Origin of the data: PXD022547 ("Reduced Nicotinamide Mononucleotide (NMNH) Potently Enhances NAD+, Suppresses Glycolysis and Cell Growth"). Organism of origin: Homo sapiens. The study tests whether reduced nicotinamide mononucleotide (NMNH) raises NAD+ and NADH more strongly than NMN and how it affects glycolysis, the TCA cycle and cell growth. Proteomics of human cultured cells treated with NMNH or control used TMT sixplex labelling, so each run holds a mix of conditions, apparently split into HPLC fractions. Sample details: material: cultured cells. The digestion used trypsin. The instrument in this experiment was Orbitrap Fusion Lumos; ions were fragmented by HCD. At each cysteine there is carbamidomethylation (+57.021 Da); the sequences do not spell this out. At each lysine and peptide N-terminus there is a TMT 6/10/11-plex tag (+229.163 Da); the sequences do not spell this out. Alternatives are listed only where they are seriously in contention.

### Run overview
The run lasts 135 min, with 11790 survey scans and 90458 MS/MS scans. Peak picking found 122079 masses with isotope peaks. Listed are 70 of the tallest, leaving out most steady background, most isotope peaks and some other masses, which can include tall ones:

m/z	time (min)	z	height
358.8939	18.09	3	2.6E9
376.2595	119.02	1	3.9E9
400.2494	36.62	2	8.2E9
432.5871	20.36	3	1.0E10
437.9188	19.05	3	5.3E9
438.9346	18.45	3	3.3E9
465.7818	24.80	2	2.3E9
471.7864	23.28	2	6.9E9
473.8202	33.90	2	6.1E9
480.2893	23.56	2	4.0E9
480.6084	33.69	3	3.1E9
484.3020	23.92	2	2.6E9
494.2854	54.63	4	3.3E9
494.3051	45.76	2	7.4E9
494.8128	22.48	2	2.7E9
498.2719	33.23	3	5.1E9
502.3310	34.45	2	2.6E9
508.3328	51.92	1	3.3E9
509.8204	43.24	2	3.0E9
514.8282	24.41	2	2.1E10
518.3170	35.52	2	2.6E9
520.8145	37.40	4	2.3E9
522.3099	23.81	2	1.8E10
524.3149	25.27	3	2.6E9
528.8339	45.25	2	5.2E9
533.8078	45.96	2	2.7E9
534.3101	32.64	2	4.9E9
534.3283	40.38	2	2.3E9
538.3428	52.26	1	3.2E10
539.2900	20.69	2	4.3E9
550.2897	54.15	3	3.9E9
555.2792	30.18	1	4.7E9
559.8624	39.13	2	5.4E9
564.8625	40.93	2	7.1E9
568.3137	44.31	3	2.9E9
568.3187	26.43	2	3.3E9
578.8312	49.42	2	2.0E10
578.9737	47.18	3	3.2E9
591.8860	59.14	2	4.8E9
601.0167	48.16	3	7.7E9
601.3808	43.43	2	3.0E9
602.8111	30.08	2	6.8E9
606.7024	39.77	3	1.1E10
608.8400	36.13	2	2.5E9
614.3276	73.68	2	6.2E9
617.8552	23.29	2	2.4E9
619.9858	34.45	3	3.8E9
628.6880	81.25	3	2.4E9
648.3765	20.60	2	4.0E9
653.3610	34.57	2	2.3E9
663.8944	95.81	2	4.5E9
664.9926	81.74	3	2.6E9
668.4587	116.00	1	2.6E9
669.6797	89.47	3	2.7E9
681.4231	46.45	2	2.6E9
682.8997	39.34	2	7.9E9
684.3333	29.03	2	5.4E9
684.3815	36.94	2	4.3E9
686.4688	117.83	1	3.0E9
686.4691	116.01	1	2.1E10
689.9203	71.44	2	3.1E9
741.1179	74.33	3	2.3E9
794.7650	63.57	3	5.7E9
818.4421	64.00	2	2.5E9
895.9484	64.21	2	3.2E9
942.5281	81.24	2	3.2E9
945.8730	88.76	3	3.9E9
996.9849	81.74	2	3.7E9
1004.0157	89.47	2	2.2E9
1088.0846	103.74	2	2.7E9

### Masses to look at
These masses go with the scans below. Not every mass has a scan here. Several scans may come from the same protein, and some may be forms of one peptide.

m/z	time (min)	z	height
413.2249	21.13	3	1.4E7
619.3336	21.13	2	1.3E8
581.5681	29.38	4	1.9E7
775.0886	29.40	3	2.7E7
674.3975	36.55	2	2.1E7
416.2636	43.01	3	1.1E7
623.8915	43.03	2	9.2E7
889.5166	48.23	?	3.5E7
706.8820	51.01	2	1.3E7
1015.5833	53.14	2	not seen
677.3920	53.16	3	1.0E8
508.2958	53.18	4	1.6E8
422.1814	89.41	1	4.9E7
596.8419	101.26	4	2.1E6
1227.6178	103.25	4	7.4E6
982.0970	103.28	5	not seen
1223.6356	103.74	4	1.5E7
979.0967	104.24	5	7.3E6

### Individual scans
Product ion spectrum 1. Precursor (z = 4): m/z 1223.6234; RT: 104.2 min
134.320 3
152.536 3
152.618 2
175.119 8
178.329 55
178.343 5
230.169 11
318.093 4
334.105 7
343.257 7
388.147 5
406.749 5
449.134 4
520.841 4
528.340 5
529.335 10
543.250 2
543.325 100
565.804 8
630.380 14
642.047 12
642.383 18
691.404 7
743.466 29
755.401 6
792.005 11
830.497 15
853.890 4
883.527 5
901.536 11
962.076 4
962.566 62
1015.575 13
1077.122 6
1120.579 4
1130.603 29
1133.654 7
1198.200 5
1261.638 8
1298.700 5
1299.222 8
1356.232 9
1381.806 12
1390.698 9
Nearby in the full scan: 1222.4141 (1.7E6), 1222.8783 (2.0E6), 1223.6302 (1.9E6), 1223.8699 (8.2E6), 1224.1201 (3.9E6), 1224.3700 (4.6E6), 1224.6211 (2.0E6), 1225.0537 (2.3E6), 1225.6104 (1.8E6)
Peptide: LWTLSANDMEDDSMDLIDSDELLDPEDLKKPDPASLR via the M+1 peak
Estimated confidence: fairly high, 90%
Protein: Anamorsin (CIAPIN1, Q6FI81)
Peak labels: {"175.12": "y1", "230.17": "cleaved tag", "318.09": "int. DDS", "334.11": "int. DSM", "343.26": "b1", "388.15": "int. SAND", "449.13": "int. DDSM", "528.34": "y10^3", "529.34": "b2", "543.33": "y5", "630.38": "b3", "642.05": "y13^3", "642.38": "y13^3 M+1", "743.47": "b4", "755.40": "y7", "792.01": "y10^2", "830.50": "b5", "883.53": "b6-H2O", "901.54": "b6", "962.57": "y13^2", "1015.58": "b7", "1130.60": "b8", "1261.64": "b9", "1356.23": "y20^2", "1390.70": "b10"}

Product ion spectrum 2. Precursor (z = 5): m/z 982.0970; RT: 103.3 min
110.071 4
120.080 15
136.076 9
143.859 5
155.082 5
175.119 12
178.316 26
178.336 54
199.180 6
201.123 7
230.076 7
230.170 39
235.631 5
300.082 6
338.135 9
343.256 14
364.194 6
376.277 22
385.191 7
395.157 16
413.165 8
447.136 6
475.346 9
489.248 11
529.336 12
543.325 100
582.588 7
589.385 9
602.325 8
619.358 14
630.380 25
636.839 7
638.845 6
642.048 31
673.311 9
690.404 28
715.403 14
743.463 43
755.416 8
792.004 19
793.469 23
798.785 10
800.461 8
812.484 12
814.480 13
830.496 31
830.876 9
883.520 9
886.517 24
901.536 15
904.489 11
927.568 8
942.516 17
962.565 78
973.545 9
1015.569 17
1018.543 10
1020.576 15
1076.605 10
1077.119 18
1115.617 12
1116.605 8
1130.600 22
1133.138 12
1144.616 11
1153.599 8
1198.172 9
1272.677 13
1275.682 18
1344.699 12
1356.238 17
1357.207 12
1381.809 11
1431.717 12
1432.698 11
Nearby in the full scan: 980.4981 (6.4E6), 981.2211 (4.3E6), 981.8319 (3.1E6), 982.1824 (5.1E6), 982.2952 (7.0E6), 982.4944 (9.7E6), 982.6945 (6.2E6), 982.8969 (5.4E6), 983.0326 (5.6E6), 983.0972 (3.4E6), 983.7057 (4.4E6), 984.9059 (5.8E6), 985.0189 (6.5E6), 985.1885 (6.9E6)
Peptide: LWTLSANDM[Oxidation]EDDSMDLIDSDELLDPEDLKKPDPASLR
Estimated confidence: low, 45%
Other candidates: LWTLSANDMEDDSM[Oxidation]DLIDSDELLDPEDLKKPDPASLR (low, 45%)
Protein: Anamorsin (CIAPIN1, Q6FI81)
Peak labels for the leading candidate: {"175.12": "y1", "201.12": "int. LS", "230.08": "int. ND", "230.17": "cleaved tag", "343.26": "b1", "447.14": "int. EDDS", "529.34": "b2", "543.33": "y5", "630.38": "b3", "642.05": "y13^3", "743.46": "b4", "755.42": "y7", "792.00": "y10^2", "798.79": "y17^3", "812.48": "b5-H2O", "830.50": "b5", "883.52": "b6-H2O", "901.54": "b6", "904.49": "y20^3", "962.57": "y13^2", "1015.57": "b7", "1076.61": "y15^2", "1130.60": "b8", "1356.24": "y20^2"}
Probably co-isolated: FLEAPVSGNQQLSNDGMLVILAAGDR/3 at m/z 982.18, with y6 602.33, b4 690.40, y8 814.48, b6 886.52, y11 1115.62, b9 1144.62, b10 1272.68, y13 1344.70, y14 1431.72

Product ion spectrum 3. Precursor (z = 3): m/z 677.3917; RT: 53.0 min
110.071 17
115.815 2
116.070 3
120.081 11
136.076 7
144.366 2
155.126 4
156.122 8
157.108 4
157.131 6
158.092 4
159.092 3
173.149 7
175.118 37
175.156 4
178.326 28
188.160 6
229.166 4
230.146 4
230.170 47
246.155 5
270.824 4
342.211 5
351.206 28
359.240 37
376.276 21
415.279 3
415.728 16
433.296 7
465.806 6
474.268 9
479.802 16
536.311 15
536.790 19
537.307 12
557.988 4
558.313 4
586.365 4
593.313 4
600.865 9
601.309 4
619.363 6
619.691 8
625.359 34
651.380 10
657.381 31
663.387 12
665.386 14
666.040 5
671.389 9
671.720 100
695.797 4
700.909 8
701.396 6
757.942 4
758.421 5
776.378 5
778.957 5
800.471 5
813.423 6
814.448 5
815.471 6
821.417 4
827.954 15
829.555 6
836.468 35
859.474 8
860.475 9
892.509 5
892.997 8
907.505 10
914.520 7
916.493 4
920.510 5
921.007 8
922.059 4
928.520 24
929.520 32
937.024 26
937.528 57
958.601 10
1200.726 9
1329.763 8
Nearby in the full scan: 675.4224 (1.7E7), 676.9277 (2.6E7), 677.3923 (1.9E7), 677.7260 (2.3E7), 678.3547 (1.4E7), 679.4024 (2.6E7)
Peptide: LKEELEEARDIAR
Estimated confidence: high, 99%
Protein: Eukaryotic translation initiation factor 4 gamma 1 (EIF4G1, Q04637)
Peak labels: {"157.11": "y1-H2O", "158.09": "y1-NH3", "175.12": "y1", "230.17": "cleaved tag", "246.16": "y2", "342.21": "y3-NH3", "351.21": "y6^2", "359.24": "y3", "415.28": "b3^2", "415.73": "y7^2", "474.27": "y4", "479.80": "b4^2", "536.79": "y9^2", "600.87": "b6^2", "601.31": "y10^2", "665.39": "b7^2", "671.39": "p-H2O^3", "671.72": "p-NH3^3", "700.91": "b8^2", "701.40": "y6", "778.96": "b9^2", "813.42": "y7-NH3", "827.95": "b10-NH3^2", "829.56": "b3", "836.47": "b10^2", "893.00": "b11^2", "928.52": "b12^2", "958.60": "b4", "1200.73": "b6", "1329.76": "b7"}

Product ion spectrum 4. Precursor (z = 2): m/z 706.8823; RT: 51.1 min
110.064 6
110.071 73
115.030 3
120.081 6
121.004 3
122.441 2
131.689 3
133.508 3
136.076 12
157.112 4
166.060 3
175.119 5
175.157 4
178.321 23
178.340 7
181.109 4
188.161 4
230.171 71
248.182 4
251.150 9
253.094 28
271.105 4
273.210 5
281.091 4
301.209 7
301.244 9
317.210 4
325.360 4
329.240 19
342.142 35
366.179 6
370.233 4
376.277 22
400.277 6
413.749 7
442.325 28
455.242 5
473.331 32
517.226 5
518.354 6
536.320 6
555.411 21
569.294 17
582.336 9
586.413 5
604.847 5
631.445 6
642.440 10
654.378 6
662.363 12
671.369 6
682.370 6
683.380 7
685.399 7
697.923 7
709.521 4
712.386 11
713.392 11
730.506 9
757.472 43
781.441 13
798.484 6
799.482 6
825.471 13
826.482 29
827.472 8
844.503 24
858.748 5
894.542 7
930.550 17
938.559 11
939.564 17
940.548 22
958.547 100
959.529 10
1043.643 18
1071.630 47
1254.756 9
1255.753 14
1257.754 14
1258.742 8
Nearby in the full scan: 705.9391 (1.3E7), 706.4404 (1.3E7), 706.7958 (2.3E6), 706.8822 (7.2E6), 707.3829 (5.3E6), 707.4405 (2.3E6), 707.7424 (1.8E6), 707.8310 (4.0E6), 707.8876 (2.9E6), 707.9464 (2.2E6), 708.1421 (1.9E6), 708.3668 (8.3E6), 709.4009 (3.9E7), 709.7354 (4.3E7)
Peptide: VLLSDSNLHDA
Estimated confidence: high, 99%
Protein: Anamorsin (CIAPIN1, Q6FI81)
Peak labels: {"110.07": "imm H", "230.17": "cleaved tag", "251.15": "int. LH", "253.09": "int. HD", "301.24": "a1", "329.24": "b1", "342.14": "y3", "366.18": "int. LHD", "442.33": "b2", "555.41": "b3", "604.85": "b9^2", "642.44": "b4", "662.36": "b10^2", "757.47": "b5", "844.50": "b6", "930.55": "a7", "958.55": "b7", "1071.63": "b8"}

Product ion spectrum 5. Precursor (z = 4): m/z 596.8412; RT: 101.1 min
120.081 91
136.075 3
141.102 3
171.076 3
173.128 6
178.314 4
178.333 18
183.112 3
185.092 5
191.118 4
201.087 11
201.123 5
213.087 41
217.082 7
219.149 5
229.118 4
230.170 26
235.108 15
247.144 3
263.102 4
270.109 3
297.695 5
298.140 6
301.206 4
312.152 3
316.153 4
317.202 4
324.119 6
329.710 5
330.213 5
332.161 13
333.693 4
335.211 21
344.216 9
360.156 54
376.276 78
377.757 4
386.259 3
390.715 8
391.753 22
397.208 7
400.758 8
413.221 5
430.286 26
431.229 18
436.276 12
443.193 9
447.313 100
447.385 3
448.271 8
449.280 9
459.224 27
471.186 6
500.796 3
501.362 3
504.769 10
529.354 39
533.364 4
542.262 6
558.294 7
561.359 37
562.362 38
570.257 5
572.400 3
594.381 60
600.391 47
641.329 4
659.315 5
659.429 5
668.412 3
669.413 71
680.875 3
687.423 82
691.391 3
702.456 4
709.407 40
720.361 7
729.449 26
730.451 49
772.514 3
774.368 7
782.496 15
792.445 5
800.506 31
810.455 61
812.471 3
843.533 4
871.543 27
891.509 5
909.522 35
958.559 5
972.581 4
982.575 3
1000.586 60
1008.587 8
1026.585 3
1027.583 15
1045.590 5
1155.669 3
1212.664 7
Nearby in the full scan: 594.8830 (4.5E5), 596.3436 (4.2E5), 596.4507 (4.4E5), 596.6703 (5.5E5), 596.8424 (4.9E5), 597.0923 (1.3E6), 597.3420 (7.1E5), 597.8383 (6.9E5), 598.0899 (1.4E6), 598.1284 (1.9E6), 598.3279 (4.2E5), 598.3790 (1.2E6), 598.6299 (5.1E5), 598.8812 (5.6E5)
Peptide: no peptide assigned

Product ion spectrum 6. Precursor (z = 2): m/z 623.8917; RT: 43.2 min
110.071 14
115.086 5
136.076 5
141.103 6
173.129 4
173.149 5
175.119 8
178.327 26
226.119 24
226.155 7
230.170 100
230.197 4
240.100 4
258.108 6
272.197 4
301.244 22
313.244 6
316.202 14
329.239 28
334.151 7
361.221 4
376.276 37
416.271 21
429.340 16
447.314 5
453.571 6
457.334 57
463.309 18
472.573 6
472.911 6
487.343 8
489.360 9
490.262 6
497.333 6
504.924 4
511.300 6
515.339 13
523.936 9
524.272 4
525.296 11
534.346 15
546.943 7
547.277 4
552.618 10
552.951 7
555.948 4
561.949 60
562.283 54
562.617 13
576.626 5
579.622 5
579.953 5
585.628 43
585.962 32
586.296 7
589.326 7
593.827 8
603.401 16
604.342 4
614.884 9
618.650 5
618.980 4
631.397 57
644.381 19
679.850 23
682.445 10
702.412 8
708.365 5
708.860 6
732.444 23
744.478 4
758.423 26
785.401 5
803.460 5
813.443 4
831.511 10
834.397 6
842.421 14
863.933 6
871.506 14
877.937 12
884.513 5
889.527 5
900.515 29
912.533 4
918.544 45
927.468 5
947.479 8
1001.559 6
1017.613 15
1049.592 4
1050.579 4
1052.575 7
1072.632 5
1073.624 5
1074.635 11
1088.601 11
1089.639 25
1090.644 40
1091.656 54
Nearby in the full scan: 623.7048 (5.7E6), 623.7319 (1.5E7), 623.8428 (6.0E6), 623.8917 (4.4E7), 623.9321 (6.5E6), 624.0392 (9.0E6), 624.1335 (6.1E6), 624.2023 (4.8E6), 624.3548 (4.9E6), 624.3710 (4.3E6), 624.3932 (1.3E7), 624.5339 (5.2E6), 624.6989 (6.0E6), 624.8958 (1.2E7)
Peptide: VSVENIK
Estimated confidence: high, 99%
Protein: Anamorsin (CIAPIN1, Q6FI81) (or a close relative)
Peak labels: {"230.17": "cleaved tag", "301.24": "a1", "329.24": "b1", "376.28": "y1", "416.27": "b2", "487.34": "a3", "489.36": "y2", "497.33": "b3-H2O", "515.34": "b3", "603.40": "y3", "614.88": "p-H2O^2", "644.38": "b4", "732.44": "y4", "758.42": "b5", "831.51": "y5", "871.51": "b6", "918.54": "y6"}

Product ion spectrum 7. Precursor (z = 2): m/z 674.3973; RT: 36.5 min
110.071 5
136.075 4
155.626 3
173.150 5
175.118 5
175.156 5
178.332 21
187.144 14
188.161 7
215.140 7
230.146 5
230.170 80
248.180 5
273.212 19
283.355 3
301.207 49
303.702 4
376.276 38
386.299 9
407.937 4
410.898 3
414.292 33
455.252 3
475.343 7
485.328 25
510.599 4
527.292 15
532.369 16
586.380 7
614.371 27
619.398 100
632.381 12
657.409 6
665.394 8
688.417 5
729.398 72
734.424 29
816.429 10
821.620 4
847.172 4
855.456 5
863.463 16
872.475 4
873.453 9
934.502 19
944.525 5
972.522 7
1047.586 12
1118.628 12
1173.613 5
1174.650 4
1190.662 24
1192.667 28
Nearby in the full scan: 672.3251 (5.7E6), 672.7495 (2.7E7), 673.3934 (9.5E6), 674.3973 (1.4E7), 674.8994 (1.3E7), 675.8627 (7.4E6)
Peptide: ALDDTQVK
Estimated confidence: fairly high, 85%
Other candidates: none of these (very low, 15%)
Protein: UDP-glucose:glycoprotein glucosyltransferase 2 (UGGT2, Q9NYU1)
Peak labels: {"230.17": "cleaved tag", "273.21": "a1", "301.21": "b1", "376.28": "y1", "386.30": "a2", "414.29": "b2", "475.34": "y2", "586.38": "y3-NH3", "665.39": "p-H2O^2", "873.45": "b6", "934.50": "y6", "944.53": "a7", "972.52": "b7", "1047.59": "y7"}

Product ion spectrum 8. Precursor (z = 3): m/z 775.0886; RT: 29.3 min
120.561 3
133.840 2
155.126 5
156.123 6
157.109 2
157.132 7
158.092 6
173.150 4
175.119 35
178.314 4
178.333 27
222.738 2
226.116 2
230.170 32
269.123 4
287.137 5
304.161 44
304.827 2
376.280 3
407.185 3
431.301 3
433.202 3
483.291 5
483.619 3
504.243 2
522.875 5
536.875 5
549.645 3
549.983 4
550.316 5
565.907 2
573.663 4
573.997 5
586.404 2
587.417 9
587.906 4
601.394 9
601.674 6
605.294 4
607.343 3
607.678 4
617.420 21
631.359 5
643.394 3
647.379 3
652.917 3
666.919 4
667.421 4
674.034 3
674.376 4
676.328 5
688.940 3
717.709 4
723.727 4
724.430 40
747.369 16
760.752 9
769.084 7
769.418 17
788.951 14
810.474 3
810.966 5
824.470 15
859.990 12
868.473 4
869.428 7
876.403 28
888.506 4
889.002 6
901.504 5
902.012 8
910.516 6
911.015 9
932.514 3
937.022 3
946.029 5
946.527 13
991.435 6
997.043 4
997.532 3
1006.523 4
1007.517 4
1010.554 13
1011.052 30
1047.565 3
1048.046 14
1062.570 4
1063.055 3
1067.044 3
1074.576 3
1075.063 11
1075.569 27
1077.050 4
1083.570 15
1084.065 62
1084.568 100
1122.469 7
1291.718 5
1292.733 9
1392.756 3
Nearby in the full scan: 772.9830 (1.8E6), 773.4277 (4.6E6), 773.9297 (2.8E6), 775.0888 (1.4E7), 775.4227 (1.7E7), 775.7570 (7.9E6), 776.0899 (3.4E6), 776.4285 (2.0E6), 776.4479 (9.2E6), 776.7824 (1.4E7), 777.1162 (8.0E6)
Peptide: KQKEMDEAATAEER
Estimated confidence: high, 99%
Protein: Eukaryotic translation initiation factor 4 gamma 1 (EIF4G1, Q04637)
Peak labels: {"157.11": "y1-H2O", "158.09": "y1-NH3", "175.12": "y1", "230.17": "cleaved tag", "287.14": "y2-NH3", "304.16": "y2", "433.20": "y3", "504.24": "y4", "536.88": "b3^2", "587.42": "b1", "601.39": "b4^2", "605.29": "y5", "666.92": "b5^2", "667.42": "b5^2 M+1", "676.33": "y6", "724.43": "b6^2", "747.37": "y7", "769.08": "p-H2O^3", "769.42": "p-NH3^3", "788.95": "b7^2", "824.47": "b8^2", "859.99": "b9^2", "876.40": "y8", "901.50": "b10-H2O^2", "902.01": "b10-NH3^2", "910.52": "b10^2", "911.02": "b10^2 M+1", "937.02": "b11-H2O^2", "946.03": "b11^2", "991.44": "y9", "1010.55": "b12^2", "1011.05": "b12^2 M+1", "1075.06": "b13^2", "1075.57": "b13^2 M+1", "1122.47": "y10"}

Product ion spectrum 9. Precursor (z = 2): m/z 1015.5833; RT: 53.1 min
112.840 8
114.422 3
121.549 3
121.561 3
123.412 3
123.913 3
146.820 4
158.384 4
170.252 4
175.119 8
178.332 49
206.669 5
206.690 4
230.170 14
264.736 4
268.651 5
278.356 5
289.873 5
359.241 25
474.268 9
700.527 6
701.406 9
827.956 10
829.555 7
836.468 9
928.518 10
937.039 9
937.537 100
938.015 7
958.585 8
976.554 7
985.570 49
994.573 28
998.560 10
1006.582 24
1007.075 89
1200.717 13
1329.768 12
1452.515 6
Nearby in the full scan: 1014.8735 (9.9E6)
The same neutral mass as scan 3, in a different charge state and at about the same time. Recurring here: scan 3's b3, b6, b7, b10^2, y1, y3, y4 and y6.
Peptide: LKEELEEARDIAR
Estimated confidence: high, 99%
Protein: Eukaryotic translation initiation factor 4 gamma 1 (EIF4G1, Q04637)
Peak labels: {"175.12": "y1", "230.17": "cleaved tag", "359.24": "y3", "474.27": "y4", "701.41": "y6", "827.96": "b10-NH3^2", "829.56": "b3", "836.47": "b10^2", "1006.58": "p-H2O^2", "1007.08": "p-NH3^2", "1200.72": "b6", "1329.77": "b7"}

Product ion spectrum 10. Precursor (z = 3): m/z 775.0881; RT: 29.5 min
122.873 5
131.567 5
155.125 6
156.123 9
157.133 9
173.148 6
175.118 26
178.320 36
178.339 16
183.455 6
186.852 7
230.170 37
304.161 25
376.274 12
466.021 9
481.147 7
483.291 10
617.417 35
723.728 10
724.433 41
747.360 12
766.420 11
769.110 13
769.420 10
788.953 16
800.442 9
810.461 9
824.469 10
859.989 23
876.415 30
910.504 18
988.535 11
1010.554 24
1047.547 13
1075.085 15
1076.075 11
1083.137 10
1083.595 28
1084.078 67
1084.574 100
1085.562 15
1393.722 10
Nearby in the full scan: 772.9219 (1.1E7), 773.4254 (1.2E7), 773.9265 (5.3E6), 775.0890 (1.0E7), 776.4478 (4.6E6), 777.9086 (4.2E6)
Same precursor as scan 8 and at about the same time. Recurring here: that scan's b9^2, b10^2, b12^2, b13^2, y1, y2, y7 and y8.
Peptide: KQKEMDEAATAEER
Estimated confidence: high, 99%
Protein: Eukaryotic translation initiation factor 4 gamma 1 (EIF4G1, Q04637)
Peak labels: {"175.12": "y1", "230.17": "cleaved tag", "304.16": "y2", "724.43": "b6^2", "747.36": "y7", "769.42": "p-NH3^3", "788.95": "b7^2", "824.47": "b8^2", "859.99": "b9^2", "876.42": "y8", "910.50": "b10^2", "1010.55": "b12^2", "1075.09": "b13^2"}

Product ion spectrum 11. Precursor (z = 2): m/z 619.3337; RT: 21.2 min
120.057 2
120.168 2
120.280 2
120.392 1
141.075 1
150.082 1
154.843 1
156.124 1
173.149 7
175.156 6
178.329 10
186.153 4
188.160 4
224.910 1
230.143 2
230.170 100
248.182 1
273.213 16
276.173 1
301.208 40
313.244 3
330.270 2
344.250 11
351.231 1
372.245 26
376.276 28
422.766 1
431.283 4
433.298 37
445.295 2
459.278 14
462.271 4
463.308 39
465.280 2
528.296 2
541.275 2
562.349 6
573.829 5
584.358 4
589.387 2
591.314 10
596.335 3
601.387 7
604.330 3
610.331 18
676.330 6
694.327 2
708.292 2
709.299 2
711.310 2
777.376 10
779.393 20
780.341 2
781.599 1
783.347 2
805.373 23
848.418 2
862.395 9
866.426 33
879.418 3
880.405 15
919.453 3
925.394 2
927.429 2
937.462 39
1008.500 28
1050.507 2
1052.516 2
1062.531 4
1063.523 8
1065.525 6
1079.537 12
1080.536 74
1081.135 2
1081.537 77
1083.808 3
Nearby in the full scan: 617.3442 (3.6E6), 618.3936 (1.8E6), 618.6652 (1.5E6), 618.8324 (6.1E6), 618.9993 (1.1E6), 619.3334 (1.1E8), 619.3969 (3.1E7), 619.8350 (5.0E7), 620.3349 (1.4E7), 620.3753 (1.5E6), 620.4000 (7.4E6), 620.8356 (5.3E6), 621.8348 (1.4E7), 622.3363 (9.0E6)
Peptide: AASCGEGK
Estimated confidence: high, 99%
Protein: Anamorsin (CIAPIN1, Q6FI81)
Peak labels: {"230.17": "cleaved tag", "273.21": "a1", "301.21": "b1", "344.25": "a2", "372.25": "b2", "376.28": "y1", "431.28": "a3", "433.30": "y2", "459.28": "b3", "610.33": "p-H2O^2", "676.33": "b5", "777.38": "a6", "779.39": "y5", "805.37": "b6", "848.42": "y6-H2O", "862.40": "b7", "866.43": "y6", "919.45": "y7-H2O", "937.46": "y7"}

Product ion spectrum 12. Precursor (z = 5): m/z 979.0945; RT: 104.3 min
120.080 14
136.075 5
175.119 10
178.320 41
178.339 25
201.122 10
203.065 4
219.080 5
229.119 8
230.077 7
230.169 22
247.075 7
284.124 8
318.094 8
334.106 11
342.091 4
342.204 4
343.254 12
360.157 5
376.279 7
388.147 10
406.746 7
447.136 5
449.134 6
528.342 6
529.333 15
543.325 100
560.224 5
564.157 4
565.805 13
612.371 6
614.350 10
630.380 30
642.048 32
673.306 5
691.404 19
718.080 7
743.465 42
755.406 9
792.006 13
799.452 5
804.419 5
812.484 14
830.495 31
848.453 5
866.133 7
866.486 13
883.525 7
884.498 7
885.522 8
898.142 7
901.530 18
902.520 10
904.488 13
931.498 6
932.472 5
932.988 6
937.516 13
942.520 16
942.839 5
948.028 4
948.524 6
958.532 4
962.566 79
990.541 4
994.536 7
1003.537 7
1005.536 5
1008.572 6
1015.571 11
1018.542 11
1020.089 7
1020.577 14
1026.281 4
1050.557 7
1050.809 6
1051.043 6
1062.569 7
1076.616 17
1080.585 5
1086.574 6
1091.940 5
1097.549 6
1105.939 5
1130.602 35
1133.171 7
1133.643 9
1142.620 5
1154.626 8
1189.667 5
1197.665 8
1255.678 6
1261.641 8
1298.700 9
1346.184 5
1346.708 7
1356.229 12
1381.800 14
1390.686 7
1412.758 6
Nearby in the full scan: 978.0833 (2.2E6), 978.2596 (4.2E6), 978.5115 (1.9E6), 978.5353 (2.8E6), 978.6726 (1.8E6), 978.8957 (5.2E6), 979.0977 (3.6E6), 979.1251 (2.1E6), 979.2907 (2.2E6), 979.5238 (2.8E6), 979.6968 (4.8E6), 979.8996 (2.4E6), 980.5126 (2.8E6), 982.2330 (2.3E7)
Peptide: LWTLSANDMEDDSMDLIDSDELLDPEDLKKPDPASLR via the M+1 peak
Estimated confidence: high, 99%
Protein: Anamorsin (CIAPIN1, Q6FI81)
Peak labels: {"175.12": "y1", "201.12": "int. LS", "203.07": "int. DS", "219.08": "int. SM", "229.12": "int. DL", "230.08": "int. ND", "230.17": "cleaved tag", "247.08": "int. DM", "284.12": "int. DPA", "318.09": "int. DDS", "334.11": "int. DSM", "342.20": "int. DLI", "343.25": "b1", "360.16": "int. MDL", "388.15": "int. SAND", "447.14": "int. EDDS", "449.13": "int. DDSM", "528.34": "y10^3", "529.33": "b2", "543.33": "y5", "612.37": "b3-H2O", "630.38": "b3", "642.05": "y13^3", "718.08": "y15^3", "743.47": "b4", "755.41": "y7", "792.01": "y10^2", "812.48": "b5-H2O", "830.50": "b5", "883.53": "b6-H2O", "901.53": "b6", "904.49": "y20^3", "962.57": "y13^2", "1015.57": "b7", "1020.09": "y14^2", "1076.62": "y15^2", "1130.60": "b8", "1133.17": "y16^2", "1261.64": "b9", "1298.70": "y19^2", "1356.23": "y20^2", "1390.69": "b10", "1412.76": "y21^2"}

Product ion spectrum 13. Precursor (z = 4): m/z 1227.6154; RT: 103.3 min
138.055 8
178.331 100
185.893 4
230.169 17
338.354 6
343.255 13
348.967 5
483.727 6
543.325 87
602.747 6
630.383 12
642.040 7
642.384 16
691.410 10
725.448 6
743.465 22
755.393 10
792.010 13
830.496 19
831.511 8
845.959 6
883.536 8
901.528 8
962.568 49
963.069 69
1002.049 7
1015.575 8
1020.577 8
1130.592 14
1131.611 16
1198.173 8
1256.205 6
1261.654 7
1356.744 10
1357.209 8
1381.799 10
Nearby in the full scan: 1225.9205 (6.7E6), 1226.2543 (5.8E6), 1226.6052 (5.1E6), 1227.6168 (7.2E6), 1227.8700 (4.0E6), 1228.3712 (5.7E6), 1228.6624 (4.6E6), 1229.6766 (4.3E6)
Peptide: LWTLSANDMEDDSM[Oxidation]DLIDSDELLDPEDLKKPDPASLR via the M+1 peak
Estimated confidence: low, 55%
Other candidates: LWTLSANDM[Oxidation]EDDSMDLIDSDELLDPEDLKKPDPASLR via the M+1 peak (very low, 30%)
Protein: Anamorsin (CIAPIN1, Q6FI81)
Peak labels for the leading candidate: {"230.17": "cleaved tag", "343.26": "b1", "543.33": "y5", "630.38": "b3", "642.04": "y13^3", "725.45": "b4-H2O", "743.47": "b4", "755.39": "y7", "792.01": "y10^2", "830.50": "b5", "883.54": "b6-H2O", "901.53": "b6", "962.57": "y13^2", "963.07": "y13^2 M+1", "1015.58": "b7", "1130.59": "b8", "1261.65": "b9"}

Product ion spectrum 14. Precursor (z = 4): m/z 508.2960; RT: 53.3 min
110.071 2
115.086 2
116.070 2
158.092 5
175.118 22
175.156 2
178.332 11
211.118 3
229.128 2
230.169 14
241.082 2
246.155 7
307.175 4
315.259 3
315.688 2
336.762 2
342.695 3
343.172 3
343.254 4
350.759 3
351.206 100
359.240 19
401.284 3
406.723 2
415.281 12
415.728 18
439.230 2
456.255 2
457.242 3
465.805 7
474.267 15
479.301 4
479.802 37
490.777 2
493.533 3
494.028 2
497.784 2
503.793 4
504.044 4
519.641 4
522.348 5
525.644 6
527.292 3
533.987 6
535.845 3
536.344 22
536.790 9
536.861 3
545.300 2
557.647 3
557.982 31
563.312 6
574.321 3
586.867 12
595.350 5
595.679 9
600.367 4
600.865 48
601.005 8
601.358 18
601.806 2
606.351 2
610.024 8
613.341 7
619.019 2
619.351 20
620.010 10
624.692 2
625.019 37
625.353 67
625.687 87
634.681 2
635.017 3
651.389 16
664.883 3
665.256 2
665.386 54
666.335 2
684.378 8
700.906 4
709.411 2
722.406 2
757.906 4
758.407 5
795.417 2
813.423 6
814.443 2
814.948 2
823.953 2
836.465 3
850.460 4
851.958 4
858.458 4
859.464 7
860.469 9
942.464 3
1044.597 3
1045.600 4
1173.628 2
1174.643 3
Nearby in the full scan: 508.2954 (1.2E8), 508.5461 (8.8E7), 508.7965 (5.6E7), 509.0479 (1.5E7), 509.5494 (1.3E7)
The same neutral mass as scan 3, at another charge and at about the same time. Recurring here: that scan's b10^2, y1, y2, y3, y4, y6^2, y7^2 and y9^2.
Peptide: LKEELEEARDIAR
Estimated confidence: high, 99%
Protein: Eukaryotic translation initiation factor 4 gamma 1 (EIF4G1, Q04637)
Peak labels: {"158.09": "y1-NH3", "175.12": "y1", "229.13": "y2-NH3", "230.17": "cleaved tag", "246.16": "y2", "307.18": "y5-NH3^2", "315.26": "a1", "315.69": "y5^2", "342.70": "y6-NH3^2", "343.17": "int. ARD", "343.25": "b1", "350.76": "b2^2", "351.21": "y6^2", "359.24": "y3", "406.72": "y7-H2O^2", "415.28": "b3^2", "415.73": "y7^2", "456.26": "y4-H2O", "457.24": "y4-NH3", "474.27": "y4", "479.80": "b4^2", "503.79": "p-H2O^4", "504.04": "p-NH3^4", "519.64": "b9^3", "536.34": "b5^2", "536.79": "y9^2", "557.98": "b10^3", "563.31": "y12^3", "595.68": "b11^3", "600.87": "b6^2", "613.34": "y5-NH3", "619.35": "b12^3", "665.39": "b7^2", "684.38": "y6-NH3", "700.91": "b8^2", "813.42": "y7-NH3", "836.47": "b10^2", "942.46": "y8-NH3"}

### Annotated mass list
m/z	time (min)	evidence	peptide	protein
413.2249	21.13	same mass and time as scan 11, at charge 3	AASCGEGK	CIAPIN1
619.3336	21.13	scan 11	AASCGEGK	CIAPIN1
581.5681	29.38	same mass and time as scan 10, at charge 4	KQKEMDEAATAEER	EIF4G1
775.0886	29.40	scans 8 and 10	KQKEMDEAATAEER	EIF4G1
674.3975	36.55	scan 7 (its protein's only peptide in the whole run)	ALDDTQVK	UGGT2 (rests on one peptide)
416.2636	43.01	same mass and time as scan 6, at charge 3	VSVENIK	CIAPIN1 (or a close relative)
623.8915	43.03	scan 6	VSVENIK	CIAPIN1 (or a close relative)
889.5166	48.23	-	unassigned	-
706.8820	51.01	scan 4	VLLSDSNLHDA	CIAPIN1
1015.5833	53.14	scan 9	LKEELEEARDIAR	EIF4G1
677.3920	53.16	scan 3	LKEELEEARDIAR	EIF4G1
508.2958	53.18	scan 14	LKEELEEARDIAR	EIF4G1
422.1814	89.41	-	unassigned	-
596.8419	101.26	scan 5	unassigned	-
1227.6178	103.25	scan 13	LWTLSANDMEDDSM[Oxidation]DLIDSDELLDPEDLKKPDPASLR via the M+1 peak (site uncertain)	CIAPIN1
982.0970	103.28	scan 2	LWTLSANDM[Oxidation]EDDSMDLIDSDELLDPEDLKKPDPASLR (site uncertain)	CIAPIN1
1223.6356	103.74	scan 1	LWTLSANDMEDDSMDLIDSDELLDPEDLKKPDPASLR via the M+1 peak	CIAPIN1
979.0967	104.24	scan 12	LWTLSANDMEDDSMDLIDSDELLDPEDLKKPDPASLR via the M+1 peak	CIAPIN1

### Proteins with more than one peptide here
- Scans 1, 2, 4, 6, 11, 12 and 13: 4 peptides of Anamorsin (CIAPIN1, Q6FI81). These scans cover residues 42-48, 197-241 and 302-312 of its 312 residues. 1 of the peptides could also come from a close relative.
- Scans 3, 8, 9, 10 and 14: 2 peptides of Eukaryotic translation initiation factor 4 gamma 1 (EIF4G1, Q04637). These scans cover residues 864-877 and 880-892 of its 1599 residues.